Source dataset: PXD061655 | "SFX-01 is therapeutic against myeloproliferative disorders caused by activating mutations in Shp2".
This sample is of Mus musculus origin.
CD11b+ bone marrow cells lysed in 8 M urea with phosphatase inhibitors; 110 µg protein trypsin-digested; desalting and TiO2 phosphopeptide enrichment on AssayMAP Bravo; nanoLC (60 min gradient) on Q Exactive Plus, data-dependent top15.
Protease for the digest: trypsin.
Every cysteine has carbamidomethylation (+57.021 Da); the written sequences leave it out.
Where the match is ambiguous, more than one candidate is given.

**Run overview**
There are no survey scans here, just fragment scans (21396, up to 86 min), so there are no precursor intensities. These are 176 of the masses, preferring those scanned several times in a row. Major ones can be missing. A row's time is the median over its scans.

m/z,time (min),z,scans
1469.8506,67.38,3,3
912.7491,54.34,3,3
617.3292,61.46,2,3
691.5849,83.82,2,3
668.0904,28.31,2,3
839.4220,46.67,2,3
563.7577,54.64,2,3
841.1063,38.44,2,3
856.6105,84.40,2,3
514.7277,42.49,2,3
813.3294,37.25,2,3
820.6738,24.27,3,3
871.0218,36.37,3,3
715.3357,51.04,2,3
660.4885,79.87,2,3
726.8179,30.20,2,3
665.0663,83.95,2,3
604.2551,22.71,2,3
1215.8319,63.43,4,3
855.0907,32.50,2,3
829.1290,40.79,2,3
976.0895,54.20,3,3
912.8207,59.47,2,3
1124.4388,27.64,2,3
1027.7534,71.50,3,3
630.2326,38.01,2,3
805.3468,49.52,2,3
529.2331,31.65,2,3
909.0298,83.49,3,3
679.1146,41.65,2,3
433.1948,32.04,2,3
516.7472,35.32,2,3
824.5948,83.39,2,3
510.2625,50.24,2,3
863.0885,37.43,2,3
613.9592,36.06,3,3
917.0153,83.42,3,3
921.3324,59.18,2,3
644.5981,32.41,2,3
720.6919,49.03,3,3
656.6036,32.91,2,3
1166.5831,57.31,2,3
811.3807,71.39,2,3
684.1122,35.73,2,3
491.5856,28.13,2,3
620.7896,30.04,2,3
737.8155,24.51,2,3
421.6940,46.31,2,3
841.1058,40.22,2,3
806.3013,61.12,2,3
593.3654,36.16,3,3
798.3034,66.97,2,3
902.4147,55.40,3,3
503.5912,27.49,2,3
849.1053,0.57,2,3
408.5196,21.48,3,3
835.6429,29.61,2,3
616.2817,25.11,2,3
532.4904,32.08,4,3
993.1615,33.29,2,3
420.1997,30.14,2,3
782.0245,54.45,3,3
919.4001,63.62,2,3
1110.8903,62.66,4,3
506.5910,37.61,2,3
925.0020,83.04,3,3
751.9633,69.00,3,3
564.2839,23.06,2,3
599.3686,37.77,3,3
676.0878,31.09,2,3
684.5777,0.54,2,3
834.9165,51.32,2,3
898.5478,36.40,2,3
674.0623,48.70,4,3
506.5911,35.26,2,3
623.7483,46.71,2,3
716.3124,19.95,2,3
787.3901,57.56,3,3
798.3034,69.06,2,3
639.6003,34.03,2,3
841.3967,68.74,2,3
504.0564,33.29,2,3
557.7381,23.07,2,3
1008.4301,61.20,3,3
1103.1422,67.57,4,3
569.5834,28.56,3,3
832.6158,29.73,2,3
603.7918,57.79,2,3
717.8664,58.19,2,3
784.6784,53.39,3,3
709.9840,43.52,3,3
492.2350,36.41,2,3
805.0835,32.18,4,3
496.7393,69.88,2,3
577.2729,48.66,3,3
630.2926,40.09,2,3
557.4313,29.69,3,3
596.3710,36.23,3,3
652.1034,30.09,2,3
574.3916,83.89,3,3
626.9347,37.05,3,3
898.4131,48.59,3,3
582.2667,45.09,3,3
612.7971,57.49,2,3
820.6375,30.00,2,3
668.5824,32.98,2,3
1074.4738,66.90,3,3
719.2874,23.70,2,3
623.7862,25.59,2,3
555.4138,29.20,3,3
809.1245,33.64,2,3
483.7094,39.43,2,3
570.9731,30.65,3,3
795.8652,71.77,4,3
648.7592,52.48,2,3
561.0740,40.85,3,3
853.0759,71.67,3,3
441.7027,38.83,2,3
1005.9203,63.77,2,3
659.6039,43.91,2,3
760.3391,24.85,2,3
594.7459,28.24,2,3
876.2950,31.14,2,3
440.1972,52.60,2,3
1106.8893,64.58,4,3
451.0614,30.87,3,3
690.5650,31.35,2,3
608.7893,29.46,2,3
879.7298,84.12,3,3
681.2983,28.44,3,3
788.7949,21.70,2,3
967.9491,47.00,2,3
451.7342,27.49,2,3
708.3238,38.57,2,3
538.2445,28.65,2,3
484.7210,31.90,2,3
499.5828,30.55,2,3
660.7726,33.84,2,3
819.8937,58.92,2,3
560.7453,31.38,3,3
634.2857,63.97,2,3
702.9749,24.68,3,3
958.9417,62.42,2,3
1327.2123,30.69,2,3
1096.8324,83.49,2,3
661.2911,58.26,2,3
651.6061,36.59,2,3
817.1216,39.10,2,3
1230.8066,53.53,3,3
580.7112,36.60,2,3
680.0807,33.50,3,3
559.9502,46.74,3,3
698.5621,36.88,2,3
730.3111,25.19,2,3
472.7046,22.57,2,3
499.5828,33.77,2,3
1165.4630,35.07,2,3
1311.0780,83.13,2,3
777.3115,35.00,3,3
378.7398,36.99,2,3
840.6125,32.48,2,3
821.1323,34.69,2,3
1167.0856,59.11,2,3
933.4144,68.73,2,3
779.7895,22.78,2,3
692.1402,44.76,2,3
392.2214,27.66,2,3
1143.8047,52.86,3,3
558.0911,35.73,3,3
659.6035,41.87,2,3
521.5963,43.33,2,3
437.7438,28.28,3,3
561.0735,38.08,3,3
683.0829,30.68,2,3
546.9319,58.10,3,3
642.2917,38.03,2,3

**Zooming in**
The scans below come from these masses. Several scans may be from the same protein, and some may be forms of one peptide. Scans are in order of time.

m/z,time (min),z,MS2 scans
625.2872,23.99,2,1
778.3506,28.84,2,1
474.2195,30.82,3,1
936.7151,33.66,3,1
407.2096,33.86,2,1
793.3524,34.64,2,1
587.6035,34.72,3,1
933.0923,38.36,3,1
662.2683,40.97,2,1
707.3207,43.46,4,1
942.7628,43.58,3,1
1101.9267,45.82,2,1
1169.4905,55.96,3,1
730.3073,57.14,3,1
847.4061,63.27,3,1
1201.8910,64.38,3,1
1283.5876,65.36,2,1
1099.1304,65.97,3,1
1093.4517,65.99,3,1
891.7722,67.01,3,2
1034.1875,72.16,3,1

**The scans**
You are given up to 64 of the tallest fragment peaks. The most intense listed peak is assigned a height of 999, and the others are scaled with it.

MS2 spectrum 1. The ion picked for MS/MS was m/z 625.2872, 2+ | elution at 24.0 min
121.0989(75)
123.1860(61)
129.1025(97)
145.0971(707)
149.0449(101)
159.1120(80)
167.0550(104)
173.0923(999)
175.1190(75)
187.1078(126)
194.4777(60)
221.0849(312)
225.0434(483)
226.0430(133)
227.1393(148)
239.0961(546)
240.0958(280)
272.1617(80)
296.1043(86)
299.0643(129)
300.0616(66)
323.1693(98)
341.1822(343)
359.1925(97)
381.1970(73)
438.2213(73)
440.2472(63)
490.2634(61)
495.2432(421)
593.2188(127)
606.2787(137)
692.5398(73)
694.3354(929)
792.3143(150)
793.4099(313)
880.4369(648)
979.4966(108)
Ranking:
1. TAVSVAQGGHS[+79.9663]R: 0.99
Fragment matches:
175.1190 y1 +R
593.2188 y5
792.3143 y7 +AQ
173.0923 b2 +TA
272.1617 b3 +V
359.1925 b4 +S
381.1970 y3-H3PO4
438.2213 y4-H3PO4
495.2432 y5-H3PO4
694.3354 y7-H3PO4
793.4099 y8-H3PO4
880.4369 y9-H3PO4
341.1822 b4-H2O
440.2472 b5-H2O
145.0971 a2
159.1120 VS-CO internal
187.1078 VS internal

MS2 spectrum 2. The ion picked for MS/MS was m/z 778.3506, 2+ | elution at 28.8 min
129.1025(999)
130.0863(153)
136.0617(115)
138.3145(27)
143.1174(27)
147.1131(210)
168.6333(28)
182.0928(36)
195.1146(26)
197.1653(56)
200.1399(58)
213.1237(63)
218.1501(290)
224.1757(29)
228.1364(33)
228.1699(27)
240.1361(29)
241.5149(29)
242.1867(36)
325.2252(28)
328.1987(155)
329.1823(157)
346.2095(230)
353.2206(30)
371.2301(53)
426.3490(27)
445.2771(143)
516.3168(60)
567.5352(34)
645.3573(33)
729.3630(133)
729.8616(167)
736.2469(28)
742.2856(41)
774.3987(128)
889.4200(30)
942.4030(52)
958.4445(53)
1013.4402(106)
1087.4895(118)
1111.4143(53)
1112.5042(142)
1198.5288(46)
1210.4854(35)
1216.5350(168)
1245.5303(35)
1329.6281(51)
Ranking:
1. KIEES[+79.9663]DEEAVQAK: 0.99
Fragment matches:
147.1131 y1 +K
218.1501 y2 +A
346.2095 y3 +Q
445.2771 y4 +V
516.3168 y5 +A
645.3573 y6 +E
774.3987 y7 +E
889.4200 y8 +D
242.1867 b2 +KI
371.2301 b3 +E
1111.4143 b9
1210.4854 b10 +V
129.1025 y1-H2O
130.0863 y1-NH3
200.1399 y2-H2O
328.1987 y3-H2O
329.1823 y3-NH3
958.4445 y9-H3PO4
1087.4895 y10-H3PO4
1216.5350 y11-H3PO4
1329.6281 y12-H3PO4
224.1757 b2-H2O
353.2206 b3-H2O
942.4030 b8-H3PO4
1013.4402 b9-H3PO4
1112.5042 b10-H3PO4
729.3630 prec-H3PO4++
228.1364 VQ internal
729.8616 prec-H3PO4++ isotope

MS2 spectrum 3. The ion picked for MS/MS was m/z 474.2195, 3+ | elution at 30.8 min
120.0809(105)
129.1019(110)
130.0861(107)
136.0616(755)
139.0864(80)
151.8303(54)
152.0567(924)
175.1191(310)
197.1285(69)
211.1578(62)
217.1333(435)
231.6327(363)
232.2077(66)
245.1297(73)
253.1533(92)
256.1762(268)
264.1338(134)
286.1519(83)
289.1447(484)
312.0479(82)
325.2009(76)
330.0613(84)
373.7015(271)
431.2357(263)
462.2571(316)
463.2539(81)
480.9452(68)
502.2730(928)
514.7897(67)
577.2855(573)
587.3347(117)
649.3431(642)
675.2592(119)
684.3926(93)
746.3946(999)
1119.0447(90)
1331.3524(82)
Ranking:
1. RVS[+79.9663]HDPFAQQR: 0.99
Fragment matches:
175.1191 y1 +R
431.2357 y3 +QQ
502.2730 y4 +A
649.3431 y5 +F
746.3946 y6 +P
373.7015 y6++
256.1762 b2 +RV
675.2592 b5 +S[+79.9663]HD
286.1519 y2-NH3
120.0809 b2-NH3++
325.2009 b3-H3PO4
462.2571 b4-H3PO4
231.6327 b4-H3PO4++
577.2855 b5-H3PO4
289.1447 b5-H3PO4++
217.1333 PF-CO internal
245.1297 PF internal

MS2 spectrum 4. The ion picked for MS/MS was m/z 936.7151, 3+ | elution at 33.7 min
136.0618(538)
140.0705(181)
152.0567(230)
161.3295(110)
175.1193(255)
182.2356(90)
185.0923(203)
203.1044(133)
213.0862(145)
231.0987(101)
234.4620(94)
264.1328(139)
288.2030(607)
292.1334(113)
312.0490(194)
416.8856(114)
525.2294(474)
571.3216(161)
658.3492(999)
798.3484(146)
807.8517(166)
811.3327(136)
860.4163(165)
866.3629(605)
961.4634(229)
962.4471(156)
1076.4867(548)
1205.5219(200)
Ranking:
1. ETPPSQDQSGSPS[+79.9663]SHEDTSDSGPELR isolated at M+1: 0.40
2. ETPPSQDQSGSPSS[+79.9663]HEDTSDSGPELR isolated at M+1: 0.30
3. ETPPSQDQSGS[+79.9663]PSSHEDTSDSGPELR isolated at M+1: 0.15
Fragment matches for the first candidate:
175.1193 y1 +R
288.2030 y2 +L
571.3216 y5 +GPE
658.3492 y6 +S
860.4163 y8 +SD
961.4634 y9 +T
1076.4867 y10 +D
1205.5219 y11 +E
231.0987 b2 +ET
798.3484 y15-H3PO4++
213.0862 b2-H2O
866.3629 b8-NH3
203.1044 a2
185.0923 PS internal
525.2294 PPSQD internal

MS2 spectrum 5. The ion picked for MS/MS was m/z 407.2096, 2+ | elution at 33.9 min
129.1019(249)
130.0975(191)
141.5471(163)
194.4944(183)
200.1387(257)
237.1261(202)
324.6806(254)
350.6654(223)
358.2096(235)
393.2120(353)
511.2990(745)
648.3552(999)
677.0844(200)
Ranking: not identified

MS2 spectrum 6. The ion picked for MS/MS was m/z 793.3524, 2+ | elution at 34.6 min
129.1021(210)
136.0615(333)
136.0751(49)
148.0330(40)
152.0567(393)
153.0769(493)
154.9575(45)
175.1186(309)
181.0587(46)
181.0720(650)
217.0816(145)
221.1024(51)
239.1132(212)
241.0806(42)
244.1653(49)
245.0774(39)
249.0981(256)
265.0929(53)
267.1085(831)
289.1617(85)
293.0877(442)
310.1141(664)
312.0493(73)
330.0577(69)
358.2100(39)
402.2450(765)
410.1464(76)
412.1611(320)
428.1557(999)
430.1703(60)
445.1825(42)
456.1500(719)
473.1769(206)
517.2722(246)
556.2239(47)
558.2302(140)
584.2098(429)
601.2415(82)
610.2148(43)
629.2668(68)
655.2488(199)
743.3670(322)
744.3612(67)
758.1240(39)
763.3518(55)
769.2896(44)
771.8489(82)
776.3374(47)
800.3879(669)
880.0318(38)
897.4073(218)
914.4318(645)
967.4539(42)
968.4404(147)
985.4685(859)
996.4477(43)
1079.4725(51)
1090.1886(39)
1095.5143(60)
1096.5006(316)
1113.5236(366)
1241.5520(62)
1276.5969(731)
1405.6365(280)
Ranking:
1. [+43.0058]-HEYQANGPEDLNR: 0.90
Fragment matches:
175.1186 y1 +R
289.1617 y2 +N
402.2450 y3 +L
517.2722 y4 +D
743.3670 y6 +PE
800.3879 y7 +G
914.4318 y8 +N
985.4685 y9 +A
1113.5236 y10 +Q
1276.5969 y11 +Y
1405.6365 y12 +E
181.0720 b1 +[+43.0058]-H
310.1141 b2 +E
473.1769 b3 +Y
601.2415 b4 +Q
897.4073 y8-NH3
967.4539 y9-H2O
968.4404 y9-NH3
1095.5143 y10-H2O
1096.5006 y10-NH3
584.2098 b4-NH3
655.2488 b5-NH3
769.2896 b6-NH3
153.0769 a1
445.1825 a3
217.0816 ED-CO internal
245.0774 ED internal
136.0751 imm. Y

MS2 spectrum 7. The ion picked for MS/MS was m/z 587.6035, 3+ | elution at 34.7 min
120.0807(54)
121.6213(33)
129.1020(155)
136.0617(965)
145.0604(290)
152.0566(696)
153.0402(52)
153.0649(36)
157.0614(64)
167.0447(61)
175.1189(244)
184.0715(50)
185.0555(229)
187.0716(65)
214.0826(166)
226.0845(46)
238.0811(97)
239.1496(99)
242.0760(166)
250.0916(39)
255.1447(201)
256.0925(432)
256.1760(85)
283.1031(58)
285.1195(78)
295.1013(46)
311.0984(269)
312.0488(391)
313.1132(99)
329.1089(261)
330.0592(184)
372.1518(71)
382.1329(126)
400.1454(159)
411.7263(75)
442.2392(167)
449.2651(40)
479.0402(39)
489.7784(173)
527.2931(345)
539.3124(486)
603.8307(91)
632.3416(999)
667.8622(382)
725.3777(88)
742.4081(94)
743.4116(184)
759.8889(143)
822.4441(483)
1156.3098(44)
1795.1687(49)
Ranking:
1. SGS[+79.9663]DAGEVRPPTPASPR: 0.98
Fragment matches:
175.1189 y1 +R
527.2931 y5
822.4441 y8 +PPT
411.7263 y8++
489.7784 y9++ +R
539.3124 y10++ +V
603.8307 y11++ +E
632.3416 y12++ +G
667.8622 y13++ +A
725.3777 y14++ +D
145.0604 b2 +SG
255.1447 y2-NH3
759.8889 y15-H3PO4++
214.0826 b3-H3PO4
329.1089 b4-H3PO4
400.1454 b5-H3PO4
187.0716 DA internal
256.1760 VR internal
442.2392 GEVR internal

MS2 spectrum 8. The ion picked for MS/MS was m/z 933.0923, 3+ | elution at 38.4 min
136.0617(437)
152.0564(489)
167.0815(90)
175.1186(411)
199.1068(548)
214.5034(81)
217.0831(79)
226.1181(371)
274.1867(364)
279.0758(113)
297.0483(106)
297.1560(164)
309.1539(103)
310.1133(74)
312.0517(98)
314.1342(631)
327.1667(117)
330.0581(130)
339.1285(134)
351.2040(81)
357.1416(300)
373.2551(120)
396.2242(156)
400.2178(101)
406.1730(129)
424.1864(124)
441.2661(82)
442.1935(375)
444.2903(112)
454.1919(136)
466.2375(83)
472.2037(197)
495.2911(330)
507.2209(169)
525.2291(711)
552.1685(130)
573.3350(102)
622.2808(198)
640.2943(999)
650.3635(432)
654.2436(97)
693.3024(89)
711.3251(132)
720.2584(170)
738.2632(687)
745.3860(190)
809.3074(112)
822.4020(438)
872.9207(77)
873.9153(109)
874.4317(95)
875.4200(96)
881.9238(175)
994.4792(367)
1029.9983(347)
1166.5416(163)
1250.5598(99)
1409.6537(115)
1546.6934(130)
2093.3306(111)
Ranking:
1. ALGTAVHGDTAGDRPGASQPQAPAGTDT[+79.9663]P isolated at M+1: 0.90
Fragment matches:
738.2632 y7
809.3074 y8 +A
650.3635 b7
822.4020 b9 +GD
994.4792 b11 +TA
1166.5416 b13 +GD
881.9238 b19++
1029.9983 b22++ +PQA
199.1068 y2-H3PO4
279.0758 y2-H2O
314.1342 y3-H3PO4
472.2037 y5-H3PO4
552.1685 y5-H2O
640.2943 y7-H3PO4
720.2584 y7-H2O
711.3251 y8-H3PO4
396.2242 b5-H2O
495.2911 b6-H2O
872.9207 b19-H2O++
217.0831 DT internal
226.1181 QP internal
297.0483 DT[+79.9663] internal
297.1560 PQA internal
310.1133 HGD internal
327.1667 PAGT internal
442.1935 PAGTD internal

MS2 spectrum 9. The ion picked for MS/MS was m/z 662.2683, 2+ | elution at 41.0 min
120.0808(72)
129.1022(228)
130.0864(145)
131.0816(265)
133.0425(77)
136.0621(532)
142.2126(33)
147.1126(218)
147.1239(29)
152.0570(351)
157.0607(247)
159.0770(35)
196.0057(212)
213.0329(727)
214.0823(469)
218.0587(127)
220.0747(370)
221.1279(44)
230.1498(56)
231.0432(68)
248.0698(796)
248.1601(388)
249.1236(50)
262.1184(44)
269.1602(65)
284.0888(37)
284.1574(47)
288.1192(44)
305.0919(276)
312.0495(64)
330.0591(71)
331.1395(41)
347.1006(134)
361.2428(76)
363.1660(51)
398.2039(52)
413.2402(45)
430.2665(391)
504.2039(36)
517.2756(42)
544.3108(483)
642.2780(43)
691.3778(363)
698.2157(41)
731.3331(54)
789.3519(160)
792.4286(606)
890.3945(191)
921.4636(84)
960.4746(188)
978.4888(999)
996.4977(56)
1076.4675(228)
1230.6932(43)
Ranking:
1. SCGETFNS[+79.9663]ITK: 0.99
Fragment matches:
147.1126 y1 +K
248.1601 y2 +T
361.2428 y3 +I
642.2780 y5 +NS[+79.9663]
789.3519 y6 +F
890.3945 y7 +T
1076.4675 y9 +GE
248.0698 b2 +SC
305.0919 b3 +G
129.1022 y1-H2O
130.0864 y1-NH3
230.1498 y2-H2O
430.2665 y4-H3PO4
544.3108 y5-H3PO4
691.3778 y6-H3PO4
792.4286 y7-H3PO4
921.4636 y8-H3PO4
978.4888 y9-H3PO4
220.0747 a2
218.0587 CG internal
221.1279 TF-CO internal
249.1236 TF internal
262.1184 FN internal
288.1192 GET internal
347.1006 CGE internal
363.1660 TFN internal
120.0808 imm. F
133.0425 imm. C(cam)

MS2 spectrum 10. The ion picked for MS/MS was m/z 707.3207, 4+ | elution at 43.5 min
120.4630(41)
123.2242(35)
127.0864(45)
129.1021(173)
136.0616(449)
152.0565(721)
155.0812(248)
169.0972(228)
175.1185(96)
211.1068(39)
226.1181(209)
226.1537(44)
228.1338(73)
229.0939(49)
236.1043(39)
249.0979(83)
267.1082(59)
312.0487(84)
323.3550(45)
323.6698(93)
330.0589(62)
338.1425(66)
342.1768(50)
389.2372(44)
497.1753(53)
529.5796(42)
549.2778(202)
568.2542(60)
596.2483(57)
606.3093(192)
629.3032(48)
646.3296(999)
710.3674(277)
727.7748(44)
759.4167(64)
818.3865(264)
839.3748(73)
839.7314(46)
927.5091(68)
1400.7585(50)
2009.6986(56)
Ranking:
1. EHATVEDEERDPS[+79.9663]PVAGPALPPNYR: 0.65
2. EHAT[+79.9663]VEDEERDPSPVAGPALPPNYR: 0.25
Fragment matches for the first candidate:
175.1185 y1 +R
549.2778 y4 +PNY
646.3296 y5 +P
323.6698 y5++
759.4167 y6 +L
927.5091 y8 +PA
267.1082 b2 +EH
338.1425 b3 +A
629.3032 y5-NH3
249.0979 b2-H2O
226.1181 AGP internal
228.1338 VAG internal

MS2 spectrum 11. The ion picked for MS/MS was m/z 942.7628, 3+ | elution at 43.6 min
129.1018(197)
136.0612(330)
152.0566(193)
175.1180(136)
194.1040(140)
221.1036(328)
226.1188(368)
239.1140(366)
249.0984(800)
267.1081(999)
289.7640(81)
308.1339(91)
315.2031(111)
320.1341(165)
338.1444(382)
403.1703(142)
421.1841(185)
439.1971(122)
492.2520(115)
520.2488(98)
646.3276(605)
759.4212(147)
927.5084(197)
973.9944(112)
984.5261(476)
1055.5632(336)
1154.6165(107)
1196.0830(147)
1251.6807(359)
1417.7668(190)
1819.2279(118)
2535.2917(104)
Ranking:
1. EHATVEDEERDPS[+79.9663]PVAGPALPPNYR: 0.99
Fragment matches:
175.1180 y1 +R
646.3276 y5
759.4212 y6 +L
927.5084 y8 +PA
984.5261 y9 +G
1055.5632 y10 +A
1154.6165 y11 +V
1251.6807 y12 +P
267.1081 b2 +EH
338.1444 b3 +A
439.1971 b4 +T
1417.7668 y14-H3PO4
973.9944 y18-H3PO4++
249.0984 b2-H2O
320.1341 b3-H2O
421.1841 b4-H2O
520.2488 b5-H2O
239.1140 a2
226.1188 AGP internal

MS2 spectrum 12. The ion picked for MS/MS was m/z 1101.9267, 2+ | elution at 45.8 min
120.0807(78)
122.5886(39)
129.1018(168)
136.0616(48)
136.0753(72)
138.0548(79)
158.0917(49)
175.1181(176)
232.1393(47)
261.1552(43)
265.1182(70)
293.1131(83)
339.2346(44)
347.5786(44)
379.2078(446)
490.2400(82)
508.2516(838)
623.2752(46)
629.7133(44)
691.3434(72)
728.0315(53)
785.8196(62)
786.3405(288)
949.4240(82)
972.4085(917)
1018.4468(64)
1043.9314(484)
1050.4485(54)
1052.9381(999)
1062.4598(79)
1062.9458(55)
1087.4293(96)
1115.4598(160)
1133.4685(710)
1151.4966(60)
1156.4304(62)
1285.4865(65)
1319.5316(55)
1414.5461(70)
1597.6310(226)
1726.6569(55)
Ranking:
1. EYIEREES[+79.9663]DGEYDEFGR: 0.99
Fragment matches:
175.1181 y1 +R
232.1393 y2 +G
379.2078 y3 +F
508.2516 y4 +E
623.2752 y5 +D
786.3405 y6 +Y
972.4085 y8 +GE
1087.4293 y9 +D
293.1131 b2 +EY
691.3434 b5 +IER
949.4240 b7 +EE
158.0917 y1-NH3
490.2400 y4-H2O
1285.4865 y11-H3PO4
1414.5461 y12-H3PO4
785.8196 y13-H3PO4++
1018.4468 b8-H3PO4
1133.4685 b9-H3PO4
1319.5316 b11-H3PO4
1597.6310 b13-H3PO4
1726.6569 b14-H3PO4
265.1182 a2
1052.9381 prec-H3PO4++
120.0807 imm. F
136.0753 imm. Y

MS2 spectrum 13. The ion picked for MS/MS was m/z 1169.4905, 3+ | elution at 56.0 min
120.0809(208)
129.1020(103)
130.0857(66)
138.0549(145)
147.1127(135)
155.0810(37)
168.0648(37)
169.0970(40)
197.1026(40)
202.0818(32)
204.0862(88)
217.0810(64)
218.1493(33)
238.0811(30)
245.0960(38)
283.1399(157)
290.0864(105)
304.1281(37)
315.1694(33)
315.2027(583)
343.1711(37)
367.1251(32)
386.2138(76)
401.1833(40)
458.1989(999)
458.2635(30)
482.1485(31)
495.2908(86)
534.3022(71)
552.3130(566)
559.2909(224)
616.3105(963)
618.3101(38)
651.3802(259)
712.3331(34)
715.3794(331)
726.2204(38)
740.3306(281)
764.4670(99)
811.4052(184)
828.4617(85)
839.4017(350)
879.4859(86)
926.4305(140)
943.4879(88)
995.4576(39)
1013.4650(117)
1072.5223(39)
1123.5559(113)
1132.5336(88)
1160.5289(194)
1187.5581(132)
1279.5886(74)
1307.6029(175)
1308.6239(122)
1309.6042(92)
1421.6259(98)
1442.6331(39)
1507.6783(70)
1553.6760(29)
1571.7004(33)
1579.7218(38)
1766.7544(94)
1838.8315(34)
Ranking:
1. GREDPGQVSSFFNSEEAES[+79.9663]GEDEDIVGPM[+15.9949]PAK: 0.98
Fragment matches:
147.1127 y1 +K
218.1493 y2 +A
315.2027 y3 +P
559.2909 y5 +PM[+15.9949]
616.3105 y6 +G
715.3794 y7 +V
828.4617 y8 +I
943.4879 y9 +D
1072.5223 y10 +E
1187.5581 y11 +D
343.1711 b3 +GRE
458.1989 b4 +D
740.3306 b7 +PGQ
839.4017 b8 +V
926.4305 b9 +S
1013.4650 b10 +S
1160.5289 b11 +F
1307.6029 b12 +F
1421.6259 b13 +N
1766.7544 b16 +SEE
129.1020 y1-H2O
130.0857 y1-NH3
495.2908 y5-CH4SO
552.3130 y6-CH4SO
651.3802 y7-CH4SO
764.4670 y8-CH4SO
879.4859 y9-CH4SO
1123.5559 y11-CH4SO
1442.6331 y14-H3PO4
1571.7004 y15-H3PO4
197.1026 b2-NH3
995.4576 b10-H2O
712.3331 a7
811.4052 a8
1132.5336 a11
155.0810 PG internal
169.0970 PA internal
202.0818 NS internal
217.0810 SE internal
245.0960 PM[+15.9949] internal
283.1399 PGQ internal
401.1833 VGPM[+15.9949] internal
120.0809 imm. F

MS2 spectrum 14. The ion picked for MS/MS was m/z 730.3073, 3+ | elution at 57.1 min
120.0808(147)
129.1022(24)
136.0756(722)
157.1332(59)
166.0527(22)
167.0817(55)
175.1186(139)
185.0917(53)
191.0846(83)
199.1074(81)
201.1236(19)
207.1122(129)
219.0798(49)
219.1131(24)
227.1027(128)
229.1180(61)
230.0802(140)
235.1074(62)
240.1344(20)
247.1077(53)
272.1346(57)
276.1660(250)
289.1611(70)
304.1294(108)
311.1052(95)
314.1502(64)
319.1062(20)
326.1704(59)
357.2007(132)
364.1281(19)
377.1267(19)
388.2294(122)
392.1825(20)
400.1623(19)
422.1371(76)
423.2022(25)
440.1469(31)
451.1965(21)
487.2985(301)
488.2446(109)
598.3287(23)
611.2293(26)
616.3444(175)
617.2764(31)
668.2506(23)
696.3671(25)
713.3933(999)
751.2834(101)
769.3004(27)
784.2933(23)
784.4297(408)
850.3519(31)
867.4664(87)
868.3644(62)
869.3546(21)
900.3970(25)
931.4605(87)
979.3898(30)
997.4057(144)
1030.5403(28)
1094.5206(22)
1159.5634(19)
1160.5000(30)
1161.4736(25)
Ranking:
1. AYS[+79.9663]FCGTVEYM[+15.9949]APEVVNR: 0.90
2. AYSFCGT[+79.9663]VEYM[+15.9949]APEVVNR: 0.05
Fragment matches for the first candidate:
175.1186 y1 +R
289.1611 y2 +N
388.2294 y3 +V
487.2985 y4 +V
616.3444 y5 +E
713.3933 y6 +P
357.2007 y6++
784.4297 y7 +A
931.4605 y8 +M[+15.9949]
1094.5206 y9 +Y
235.1074 b2 +AY
272.1346 y2-NH3
598.3287 y5-H2O
696.3671 y6-NH3
867.4664 y8-CH4SO
304.1294 b3-H3PO4
451.1965 b4-H3PO4
611.2293 b5-H3PO4
668.2506 b6-H3PO4
769.3004 b7-H3PO4
868.3644 b8-H3PO4
997.4057 b9-H3PO4
207.1122 a2
191.0846 M[+15.9949]A-CO internal
199.1074 PE-CO internal
201.1236 TV internal
219.0798 M[+15.9949]A internal
227.1027 PE internal
229.1180 VE internal
311.1052 YM[+15.9949] internal
319.1062 CGT internal
326.1704 PEV internal
392.1825 VEY internal
422.1371 EYM[+15.9949]-H2O internal
440.1469 EYM[+15.9949] internal
120.0808 imm. F
136.0756 imm. Y

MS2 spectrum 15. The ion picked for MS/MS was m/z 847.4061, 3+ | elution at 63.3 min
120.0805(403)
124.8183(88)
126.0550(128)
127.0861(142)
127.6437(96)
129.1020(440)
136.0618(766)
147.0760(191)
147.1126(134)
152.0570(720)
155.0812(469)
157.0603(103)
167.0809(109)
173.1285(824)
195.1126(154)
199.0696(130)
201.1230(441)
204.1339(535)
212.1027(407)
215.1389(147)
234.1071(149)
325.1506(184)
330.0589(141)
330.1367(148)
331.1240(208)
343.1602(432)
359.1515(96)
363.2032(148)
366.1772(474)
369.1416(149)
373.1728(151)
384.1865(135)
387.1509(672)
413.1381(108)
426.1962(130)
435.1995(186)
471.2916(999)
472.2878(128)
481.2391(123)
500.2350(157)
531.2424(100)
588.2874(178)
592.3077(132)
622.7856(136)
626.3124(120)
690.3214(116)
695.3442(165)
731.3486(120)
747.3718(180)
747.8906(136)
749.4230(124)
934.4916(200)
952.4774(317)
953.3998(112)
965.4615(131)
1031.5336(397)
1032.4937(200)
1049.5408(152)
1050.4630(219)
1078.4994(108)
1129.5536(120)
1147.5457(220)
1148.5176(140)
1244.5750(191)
Ranking:
1. SLGDASSLLSPGGPGPPPPMSS[+79.9663]PGLGK: 0.70
2. SLGDASSLLSPGGPGPPPPMS[+79.9663]SPGLGK: 0.15
Fragment matches for the first candidate:
147.1126 y1 +K
204.1339 y2 +G
471.2916 y5 +PGL
953.3998 y9
1050.4630 y10 +P
1244.5750 y12 +PP
622.7856 y12++
201.1230 b2 +SL
373.1728 b4 +GD
531.2424 b6 +AS
731.3486 b8 +SL
129.1020 y1-H2O
952.4774 y10-H3PO4
1049.5408 y11-H3PO4
426.1962 b5-H2O
173.1285 a2
212.1027 PGG internal
331.1240 GDAS internal
366.1772 PGGPG internal

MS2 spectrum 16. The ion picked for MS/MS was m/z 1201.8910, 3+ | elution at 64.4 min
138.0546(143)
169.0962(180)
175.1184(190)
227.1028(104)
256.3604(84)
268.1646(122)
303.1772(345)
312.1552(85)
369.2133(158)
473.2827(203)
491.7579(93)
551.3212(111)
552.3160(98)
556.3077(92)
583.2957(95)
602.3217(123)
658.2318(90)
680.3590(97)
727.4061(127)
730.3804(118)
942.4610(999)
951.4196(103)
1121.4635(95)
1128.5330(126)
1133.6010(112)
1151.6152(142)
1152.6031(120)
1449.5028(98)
Ranking:
1. GPSPLVTM[+15.9949]T[+79.9663]PAVPAVTPVDEESSDGEPDQEAVQR isolated at M+2: 0.15
2. GPSPLVTM[+15.9949]TPAVPAVT[+79.9663]PVDEESSDGEPDQEAVQR isolated at M+2: 0.10
3. GPSPLVTM[+15.9949]TPAVPAVTPVDEES[+79.9663]SDGEPDQEAVQR isolated at M+2: 0.10
4. GPSPLVTM[+15.9949]TPAVPAVTPVDEESS[+79.9663]DGEPDQEAVQR isolated at M+2: 0.10
Fragment matches for the first candidate:
175.1184 y1 +R
303.1772 y2 +Q
473.2827 y4 +AV
602.3217 y5 +E
730.3804 y6 +Q
942.4610 y8 +PD
1128.5330 y10 +GE
551.3212 b6
169.0962 PA internal
227.1028 EP internal
268.1646 PAV internal
312.1552 PVD internal
369.2133 PAVT internal

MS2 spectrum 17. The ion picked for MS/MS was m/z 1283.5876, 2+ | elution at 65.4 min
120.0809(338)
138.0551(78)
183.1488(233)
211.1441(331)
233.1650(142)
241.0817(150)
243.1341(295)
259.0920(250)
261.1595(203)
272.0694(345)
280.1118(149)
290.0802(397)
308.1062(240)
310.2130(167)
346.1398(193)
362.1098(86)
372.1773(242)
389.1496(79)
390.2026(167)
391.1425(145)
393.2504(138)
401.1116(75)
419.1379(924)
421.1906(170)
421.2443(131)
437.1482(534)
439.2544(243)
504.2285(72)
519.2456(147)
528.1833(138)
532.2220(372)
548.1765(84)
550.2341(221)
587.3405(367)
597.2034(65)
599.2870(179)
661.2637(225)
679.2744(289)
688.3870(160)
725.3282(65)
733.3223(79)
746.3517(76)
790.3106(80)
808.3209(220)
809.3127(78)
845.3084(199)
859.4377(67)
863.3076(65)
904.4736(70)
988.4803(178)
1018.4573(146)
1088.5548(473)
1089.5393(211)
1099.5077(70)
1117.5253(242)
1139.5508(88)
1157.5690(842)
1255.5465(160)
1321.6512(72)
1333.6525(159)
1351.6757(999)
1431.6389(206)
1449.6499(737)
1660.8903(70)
Ranking:
1. ECFLEEPLVPPS[+79.9663]PSSETPTELK: 0.98
Fragment matches:
587.3405 y5
688.3870 y6 +T
904.4736 y8 +SE
1088.5548 y10 +PS
1255.5465 y11 +S[+79.9663]
1449.6499 y13 +PP
725.3282 y13++
290.0802 b2 +EC
437.1482 b3 +F
550.2341 b4 +L
679.2744 b5 +E
808.3209 b6 +E
1018.4573 b8 +PL
1117.5253 b9 +V
1157.5690 y11-H3PO4
1351.6757 y13-H3PO4
1431.6389 y13-H2O
1660.8903 y16-H3PO4
272.0694 b2-H2O
419.1379 b3-H2O
532.2220 b4-H2O
661.2637 b5-H2O
790.3106 b6-H2O
1099.5077 b9-H2O
183.1488 PL-CO internal
211.1441 PL internal
233.1650 FL-CO internal
241.0817 EE-H2O internal
243.1341 LE internal
259.0920 EE internal
261.1595 FL internal
280.1118 CF-CO internal
308.1062 CF internal
310.2130 PLV internal
362.1098 PPS[+79.9663] internal
372.1773 LEE internal
390.2026 FLE internal
421.1906 CFL internal
439.2544 EPLV internal
519.2456 FLEE internal
120.0809 imm. F

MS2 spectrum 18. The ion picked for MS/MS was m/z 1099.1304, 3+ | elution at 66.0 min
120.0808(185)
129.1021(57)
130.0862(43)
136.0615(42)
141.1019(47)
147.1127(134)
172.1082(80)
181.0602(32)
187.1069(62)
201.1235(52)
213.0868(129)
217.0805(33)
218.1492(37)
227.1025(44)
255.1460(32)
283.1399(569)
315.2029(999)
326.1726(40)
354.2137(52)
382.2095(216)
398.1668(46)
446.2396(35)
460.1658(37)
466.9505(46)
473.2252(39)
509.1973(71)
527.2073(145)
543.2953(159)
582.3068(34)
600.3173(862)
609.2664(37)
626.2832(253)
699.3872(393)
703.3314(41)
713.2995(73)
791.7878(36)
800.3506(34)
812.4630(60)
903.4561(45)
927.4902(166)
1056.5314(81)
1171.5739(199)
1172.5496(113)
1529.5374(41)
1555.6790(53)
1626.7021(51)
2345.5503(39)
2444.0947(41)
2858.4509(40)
Ranking:
1. EDP[+15.9949]GQVSSFFNS[+79.9663]EEAESGEDEDIVGPMPAK isolated at M+2: 0.85
Fragment matches:
147.1127 y1 +K
218.1492 y2 +A
315.2029 y3 +P
446.2396 y4 +M
543.2953 y5 +P
600.3173 y6 +G
699.3872 y7 +V
812.4630 y8 +I
927.4902 y9 +D
1056.5314 y10 +E
1171.5739 y11 +D
129.1021 y1-H2O
130.0862 y1-NH3
201.1235 y2-NH3
1555.6790 y15-H2O
1626.7021 y16-H2O
217.0805 a2
187.1069 VS internal
120.0808 imm. F

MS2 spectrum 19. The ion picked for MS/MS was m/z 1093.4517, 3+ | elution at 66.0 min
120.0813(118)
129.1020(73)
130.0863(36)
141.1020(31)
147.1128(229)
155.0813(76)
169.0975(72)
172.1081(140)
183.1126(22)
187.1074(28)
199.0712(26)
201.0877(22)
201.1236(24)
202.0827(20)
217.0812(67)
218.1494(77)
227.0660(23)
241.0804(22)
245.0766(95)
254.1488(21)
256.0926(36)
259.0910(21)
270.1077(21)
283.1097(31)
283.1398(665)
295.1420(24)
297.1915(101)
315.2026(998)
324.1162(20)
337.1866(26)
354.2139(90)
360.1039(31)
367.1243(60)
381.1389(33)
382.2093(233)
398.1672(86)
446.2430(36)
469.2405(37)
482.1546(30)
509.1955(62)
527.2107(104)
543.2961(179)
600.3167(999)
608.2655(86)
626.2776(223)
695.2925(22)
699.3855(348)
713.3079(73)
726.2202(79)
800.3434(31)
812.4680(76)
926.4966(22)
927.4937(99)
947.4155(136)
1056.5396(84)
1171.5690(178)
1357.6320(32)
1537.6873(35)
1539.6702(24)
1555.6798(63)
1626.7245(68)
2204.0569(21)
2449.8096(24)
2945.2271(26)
Ranking:
1. EDPGQVSSFFNSEEAES[+79.9663]GEDEDIVGPMPAK isolated at M+1: 0.85
2. EDPGQVSSFFNS[+79.9663]EEAESGEDEDIVGPMPAK isolated at M+1: 0.15
Fragment matches for the first candidate:
147.1128 y1 +K
218.1494 y2 +A
315.2026 y3 +P
446.2430 y4 +M
543.2961 y5 +P
600.3167 y6 +G
699.3855 y7 +V
812.4680 y8 +I
927.4937 y9 +D
1056.5396 y10 +E
1171.5690 y11 +D
1357.6320 y13 +GE
245.0766 b2 +ED
527.2107 b5 +PGQ
626.2776 b6 +V
713.3079 b7 +S
800.3434 b8 +S
947.4155 b9 +F
129.1020 y1-H2O
130.0863 y1-NH3
201.1236 y2-NH3
297.1915 y3-H2O
1626.7245 y16-H3PO4
227.0660 b2-H2O
324.1162 b3-H2O
381.1389 b4-H2O
509.1955 b5-H2O
608.2655 b6-H2O
695.2925 b7-H2O
217.0812 a2
141.1020 PA-CO internal
155.0813 PG internal
169.0975 PA internal
187.1074 VS internal
201.0877 EA internal
202.0827 NS internal
241.0804 EE-H2O internal
254.1488 VGP internal
259.0910 EE internal
270.1077 DPG internal
283.1398 PGQ internal
295.1420 FF internal
360.1039 DED internal
382.2093 PGQV internal
398.1672 DPGQ internal
469.2405 PGQVS internal
120.0813 imm. F

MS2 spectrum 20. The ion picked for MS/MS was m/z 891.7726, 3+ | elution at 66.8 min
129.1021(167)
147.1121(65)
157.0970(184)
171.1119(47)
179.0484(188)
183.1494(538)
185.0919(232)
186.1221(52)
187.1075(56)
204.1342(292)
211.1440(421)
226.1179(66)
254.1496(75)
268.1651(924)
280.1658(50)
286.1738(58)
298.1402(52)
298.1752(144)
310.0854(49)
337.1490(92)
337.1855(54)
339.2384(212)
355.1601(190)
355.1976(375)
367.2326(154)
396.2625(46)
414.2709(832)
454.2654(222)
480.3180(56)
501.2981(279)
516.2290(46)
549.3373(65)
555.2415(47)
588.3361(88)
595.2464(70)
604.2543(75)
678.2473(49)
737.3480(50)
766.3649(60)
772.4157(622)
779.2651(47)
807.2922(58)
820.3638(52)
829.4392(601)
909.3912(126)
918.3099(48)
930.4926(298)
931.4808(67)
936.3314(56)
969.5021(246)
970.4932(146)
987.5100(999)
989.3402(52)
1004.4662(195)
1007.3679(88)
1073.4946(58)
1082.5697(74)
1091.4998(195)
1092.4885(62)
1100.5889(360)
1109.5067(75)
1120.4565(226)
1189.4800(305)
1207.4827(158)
Ranking:
1. SPST[+79.9663]PQEEAISPLGVLGTGPSSSPLGK: 0.55
2. SPS[+79.9663]TPQEEAISPLGVLGTGPSSSPLGK: 0.40
Fragment matches for the first candidate:
147.1121 y1 +K
204.1342 y2 +G
414.2709 y4 +PL
501.2981 y5 +S
588.3361 y6 +S
772.4157 y8 +PS
829.4392 y9 +G
930.4926 y10 +T
987.5100 y11 +G
1100.5889 y12 +L
185.0919 b2 +SP
678.2473 b6
807.2922 b7 +E
936.3314 b8 +E
1007.3679 b9 +A
1120.4565 b10 +I
1207.4827 b11 +S
129.1021 y1-H2O
186.1221 y2-H2O
187.1075 y2-NH3
396.2625 y4-H2O
969.5021 y11-H2O
970.4932 y11-NH3
1082.5697 y12-H2O
355.1601 b4-H3PO4
918.3099 b8-H2O
909.3912 b9-H3PO4
1109.5067 b11-H3PO4
1189.4800 b11-H2O
157.0970 a2
171.1119 LG internal
183.1494 PL-CO internal
211.1440 PL internal
226.1179 PQ internal
268.1651 PLG internal
280.1658 ISP-H2O internal
298.1752 ISP internal
355.1976 SPLG internal
367.2326 PLGV internal
480.3180 PLGVL internal
555.2415 PQEEA internal

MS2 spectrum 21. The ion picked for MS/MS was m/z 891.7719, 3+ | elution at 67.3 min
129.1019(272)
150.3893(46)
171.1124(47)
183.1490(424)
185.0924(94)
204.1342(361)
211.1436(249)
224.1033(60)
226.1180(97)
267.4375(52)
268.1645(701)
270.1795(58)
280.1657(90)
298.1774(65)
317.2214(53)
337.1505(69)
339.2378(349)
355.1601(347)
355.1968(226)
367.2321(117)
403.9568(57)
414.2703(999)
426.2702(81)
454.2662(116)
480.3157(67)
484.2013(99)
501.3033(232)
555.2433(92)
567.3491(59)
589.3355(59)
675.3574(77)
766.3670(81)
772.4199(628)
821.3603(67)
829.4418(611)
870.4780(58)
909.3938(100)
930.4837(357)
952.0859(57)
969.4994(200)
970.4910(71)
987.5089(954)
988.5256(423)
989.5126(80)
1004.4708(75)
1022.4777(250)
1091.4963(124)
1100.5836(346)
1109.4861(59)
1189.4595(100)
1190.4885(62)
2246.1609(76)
Ranking:
1. SPST[+79.9663]PQEEAISPLGVLGTGPSSSPLGK: 0.40
2. SPS[+79.9663]TPQEEAISPLGVLGTGPSSSPLGK: 0.30
3. S[+79.9663]PSTPQEEAISPLGVLGTGPSSSPLGK: 0.15
4. SPSTPQEEAIS[+79.9663]PLGVLGTGPSSSPLGK: 0.10
Fragment matches for the first candidate:
204.1342 y2 +GK
317.2214 y3 +L
414.2703 y4 +P
501.3033 y5 +S
772.4199 y8 +PSS
829.4418 y9 +G
930.4837 y10 +T
987.5089 y11 +G
1100.5836 y12 +L
185.0924 b2 +SP
129.1019 y1-H2O
969.4994 y11-H2O
970.4910 y11-NH3
355.1601 b4-H3PO4
909.3938 b9-H3PO4
1022.4777 b10-H3PO4
171.1124 LG internal
183.1490 PL-CO internal
211.1436 PL internal
226.1180 PQ internal
268.1645 PLG internal
270.1795 LGV internal
280.1657 ISP-H2O internal
298.1774 ISP internal
355.1968 SPLG internal
367.2321 PLGV internal
480.3157 PLGVL internal
484.2013 PQEE internal
555.2433 PQEEA internal

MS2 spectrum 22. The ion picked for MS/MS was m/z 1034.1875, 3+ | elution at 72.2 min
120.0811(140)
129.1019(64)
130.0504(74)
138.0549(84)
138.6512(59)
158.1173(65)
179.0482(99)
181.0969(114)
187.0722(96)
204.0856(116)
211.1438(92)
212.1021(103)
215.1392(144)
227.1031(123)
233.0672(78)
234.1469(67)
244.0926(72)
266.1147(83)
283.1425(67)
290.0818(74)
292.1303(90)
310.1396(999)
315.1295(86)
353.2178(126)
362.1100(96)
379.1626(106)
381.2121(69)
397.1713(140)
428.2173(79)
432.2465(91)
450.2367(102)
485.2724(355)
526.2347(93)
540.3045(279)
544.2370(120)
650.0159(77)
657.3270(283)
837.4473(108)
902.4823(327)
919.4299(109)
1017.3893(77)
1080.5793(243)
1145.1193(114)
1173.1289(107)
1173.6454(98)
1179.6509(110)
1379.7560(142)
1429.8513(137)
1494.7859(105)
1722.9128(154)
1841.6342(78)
Ranking: not identified

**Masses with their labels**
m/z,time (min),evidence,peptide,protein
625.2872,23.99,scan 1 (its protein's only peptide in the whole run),TAVSVAQGGHS[+79.9663]R,Pbx2 (rests on one peptide)
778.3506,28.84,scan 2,KIEES[+79.9663]DEEAVQAK,Kdm2a
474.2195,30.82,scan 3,RVS[+79.9663]HDPFAQQR,Ripk1
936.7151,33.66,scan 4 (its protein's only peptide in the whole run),ETPPSQDQSGSPS[+79.9663]SHEDTSDSGPELR isolated at M+1 (site uncertain),Sipa1 (rests on one peptide)
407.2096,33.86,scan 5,unassigned,-
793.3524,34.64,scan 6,[+43.0058]-HEYQANGPEDLNR,Dstn
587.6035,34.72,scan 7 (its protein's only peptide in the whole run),SGS[+79.9663]DAGEVRPPTPASPR,Sipa1 (rests on one peptide)
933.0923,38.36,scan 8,ALGTAVHGDTAGDRPGASQPQAPAGTDT[+79.9663]P isolated at M+1,Fgd3
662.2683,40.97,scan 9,SCGETFNS[+79.9663]ITK,Fgd3
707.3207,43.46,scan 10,EHATVEDEERDPS[+79.9663]PVAGPALPPNYR (site uncertain),Gpalpp1
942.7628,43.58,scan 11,EHATVEDEERDPS[+79.9663]PVAGPALPPNYR,Gpalpp1
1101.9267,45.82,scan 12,EYIEREES[+79.9663]DGEYDEFGR,Zranb2
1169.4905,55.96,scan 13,GREDPGQVSSFFNSEEAES[+79.9663]GEDEDIVGPM[+15.9949]PAK,Gpalpp1
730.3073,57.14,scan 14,AYS[+79.9663]FCGTVEYM[+15.9949]APEVVNR (site uncertain),Rps6ka3 (or a close relative)
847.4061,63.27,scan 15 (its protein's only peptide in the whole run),SLGDASSLLSPGGPGPPPPMSS[+79.9663]PGLGK (site uncertain),Rasgrp4 (rests on one peptide)
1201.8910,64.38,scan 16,GPSPLVTM[+15.9949]T[+79.9663]PAVPAVTPVDEESSDGEPDQEAVQR isolated at M+2 (only a guess),"Sik3, if the peptide is right"
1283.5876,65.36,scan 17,ECFLEEPLVPPS[+79.9663]PSSETPTELK,Fgd3
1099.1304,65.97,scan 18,EDP[+15.9949]GQVSSFFNS[+79.9663]EEAESGEDEDIVGPMPAK isolated at M+2,Gpalpp1
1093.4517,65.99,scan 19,EDPGQVSSFFNSEEAES[+79.9663]GEDEDIVGPMPAK isolated at M+1 (site uncertain),Gpalpp1
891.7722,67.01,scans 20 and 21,SPST[+79.9663]PQEEAISPLGVLGTGPSSSPLGK (site uncertain),Fgd3
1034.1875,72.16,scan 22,unassigned,-

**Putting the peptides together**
- Scans 4 and 7: 2 peptides of Signal-induced proliferation-associated protein 1 (Sipa1, P46062). These scans cover residues 51-67 and 869-894 of its 1037 residues.
- Scans 8, 9, 17, 20 and 21: 4 peptides of FYVE, RhoGEF and PH domain-containing protein 3 (Fgd3, Q3TNB8). These scans cover residues 6-32, 536-546, 578-599 and 705-733 of its 733 residues.
- Scans 10, 11, 13, 18 and 19: 3 peptides of GPALPP motifs-containing protein 1 (Gpalpp1, Q69ZC8). These scans cover residues 16-40 and 128-159 of its 346 residues.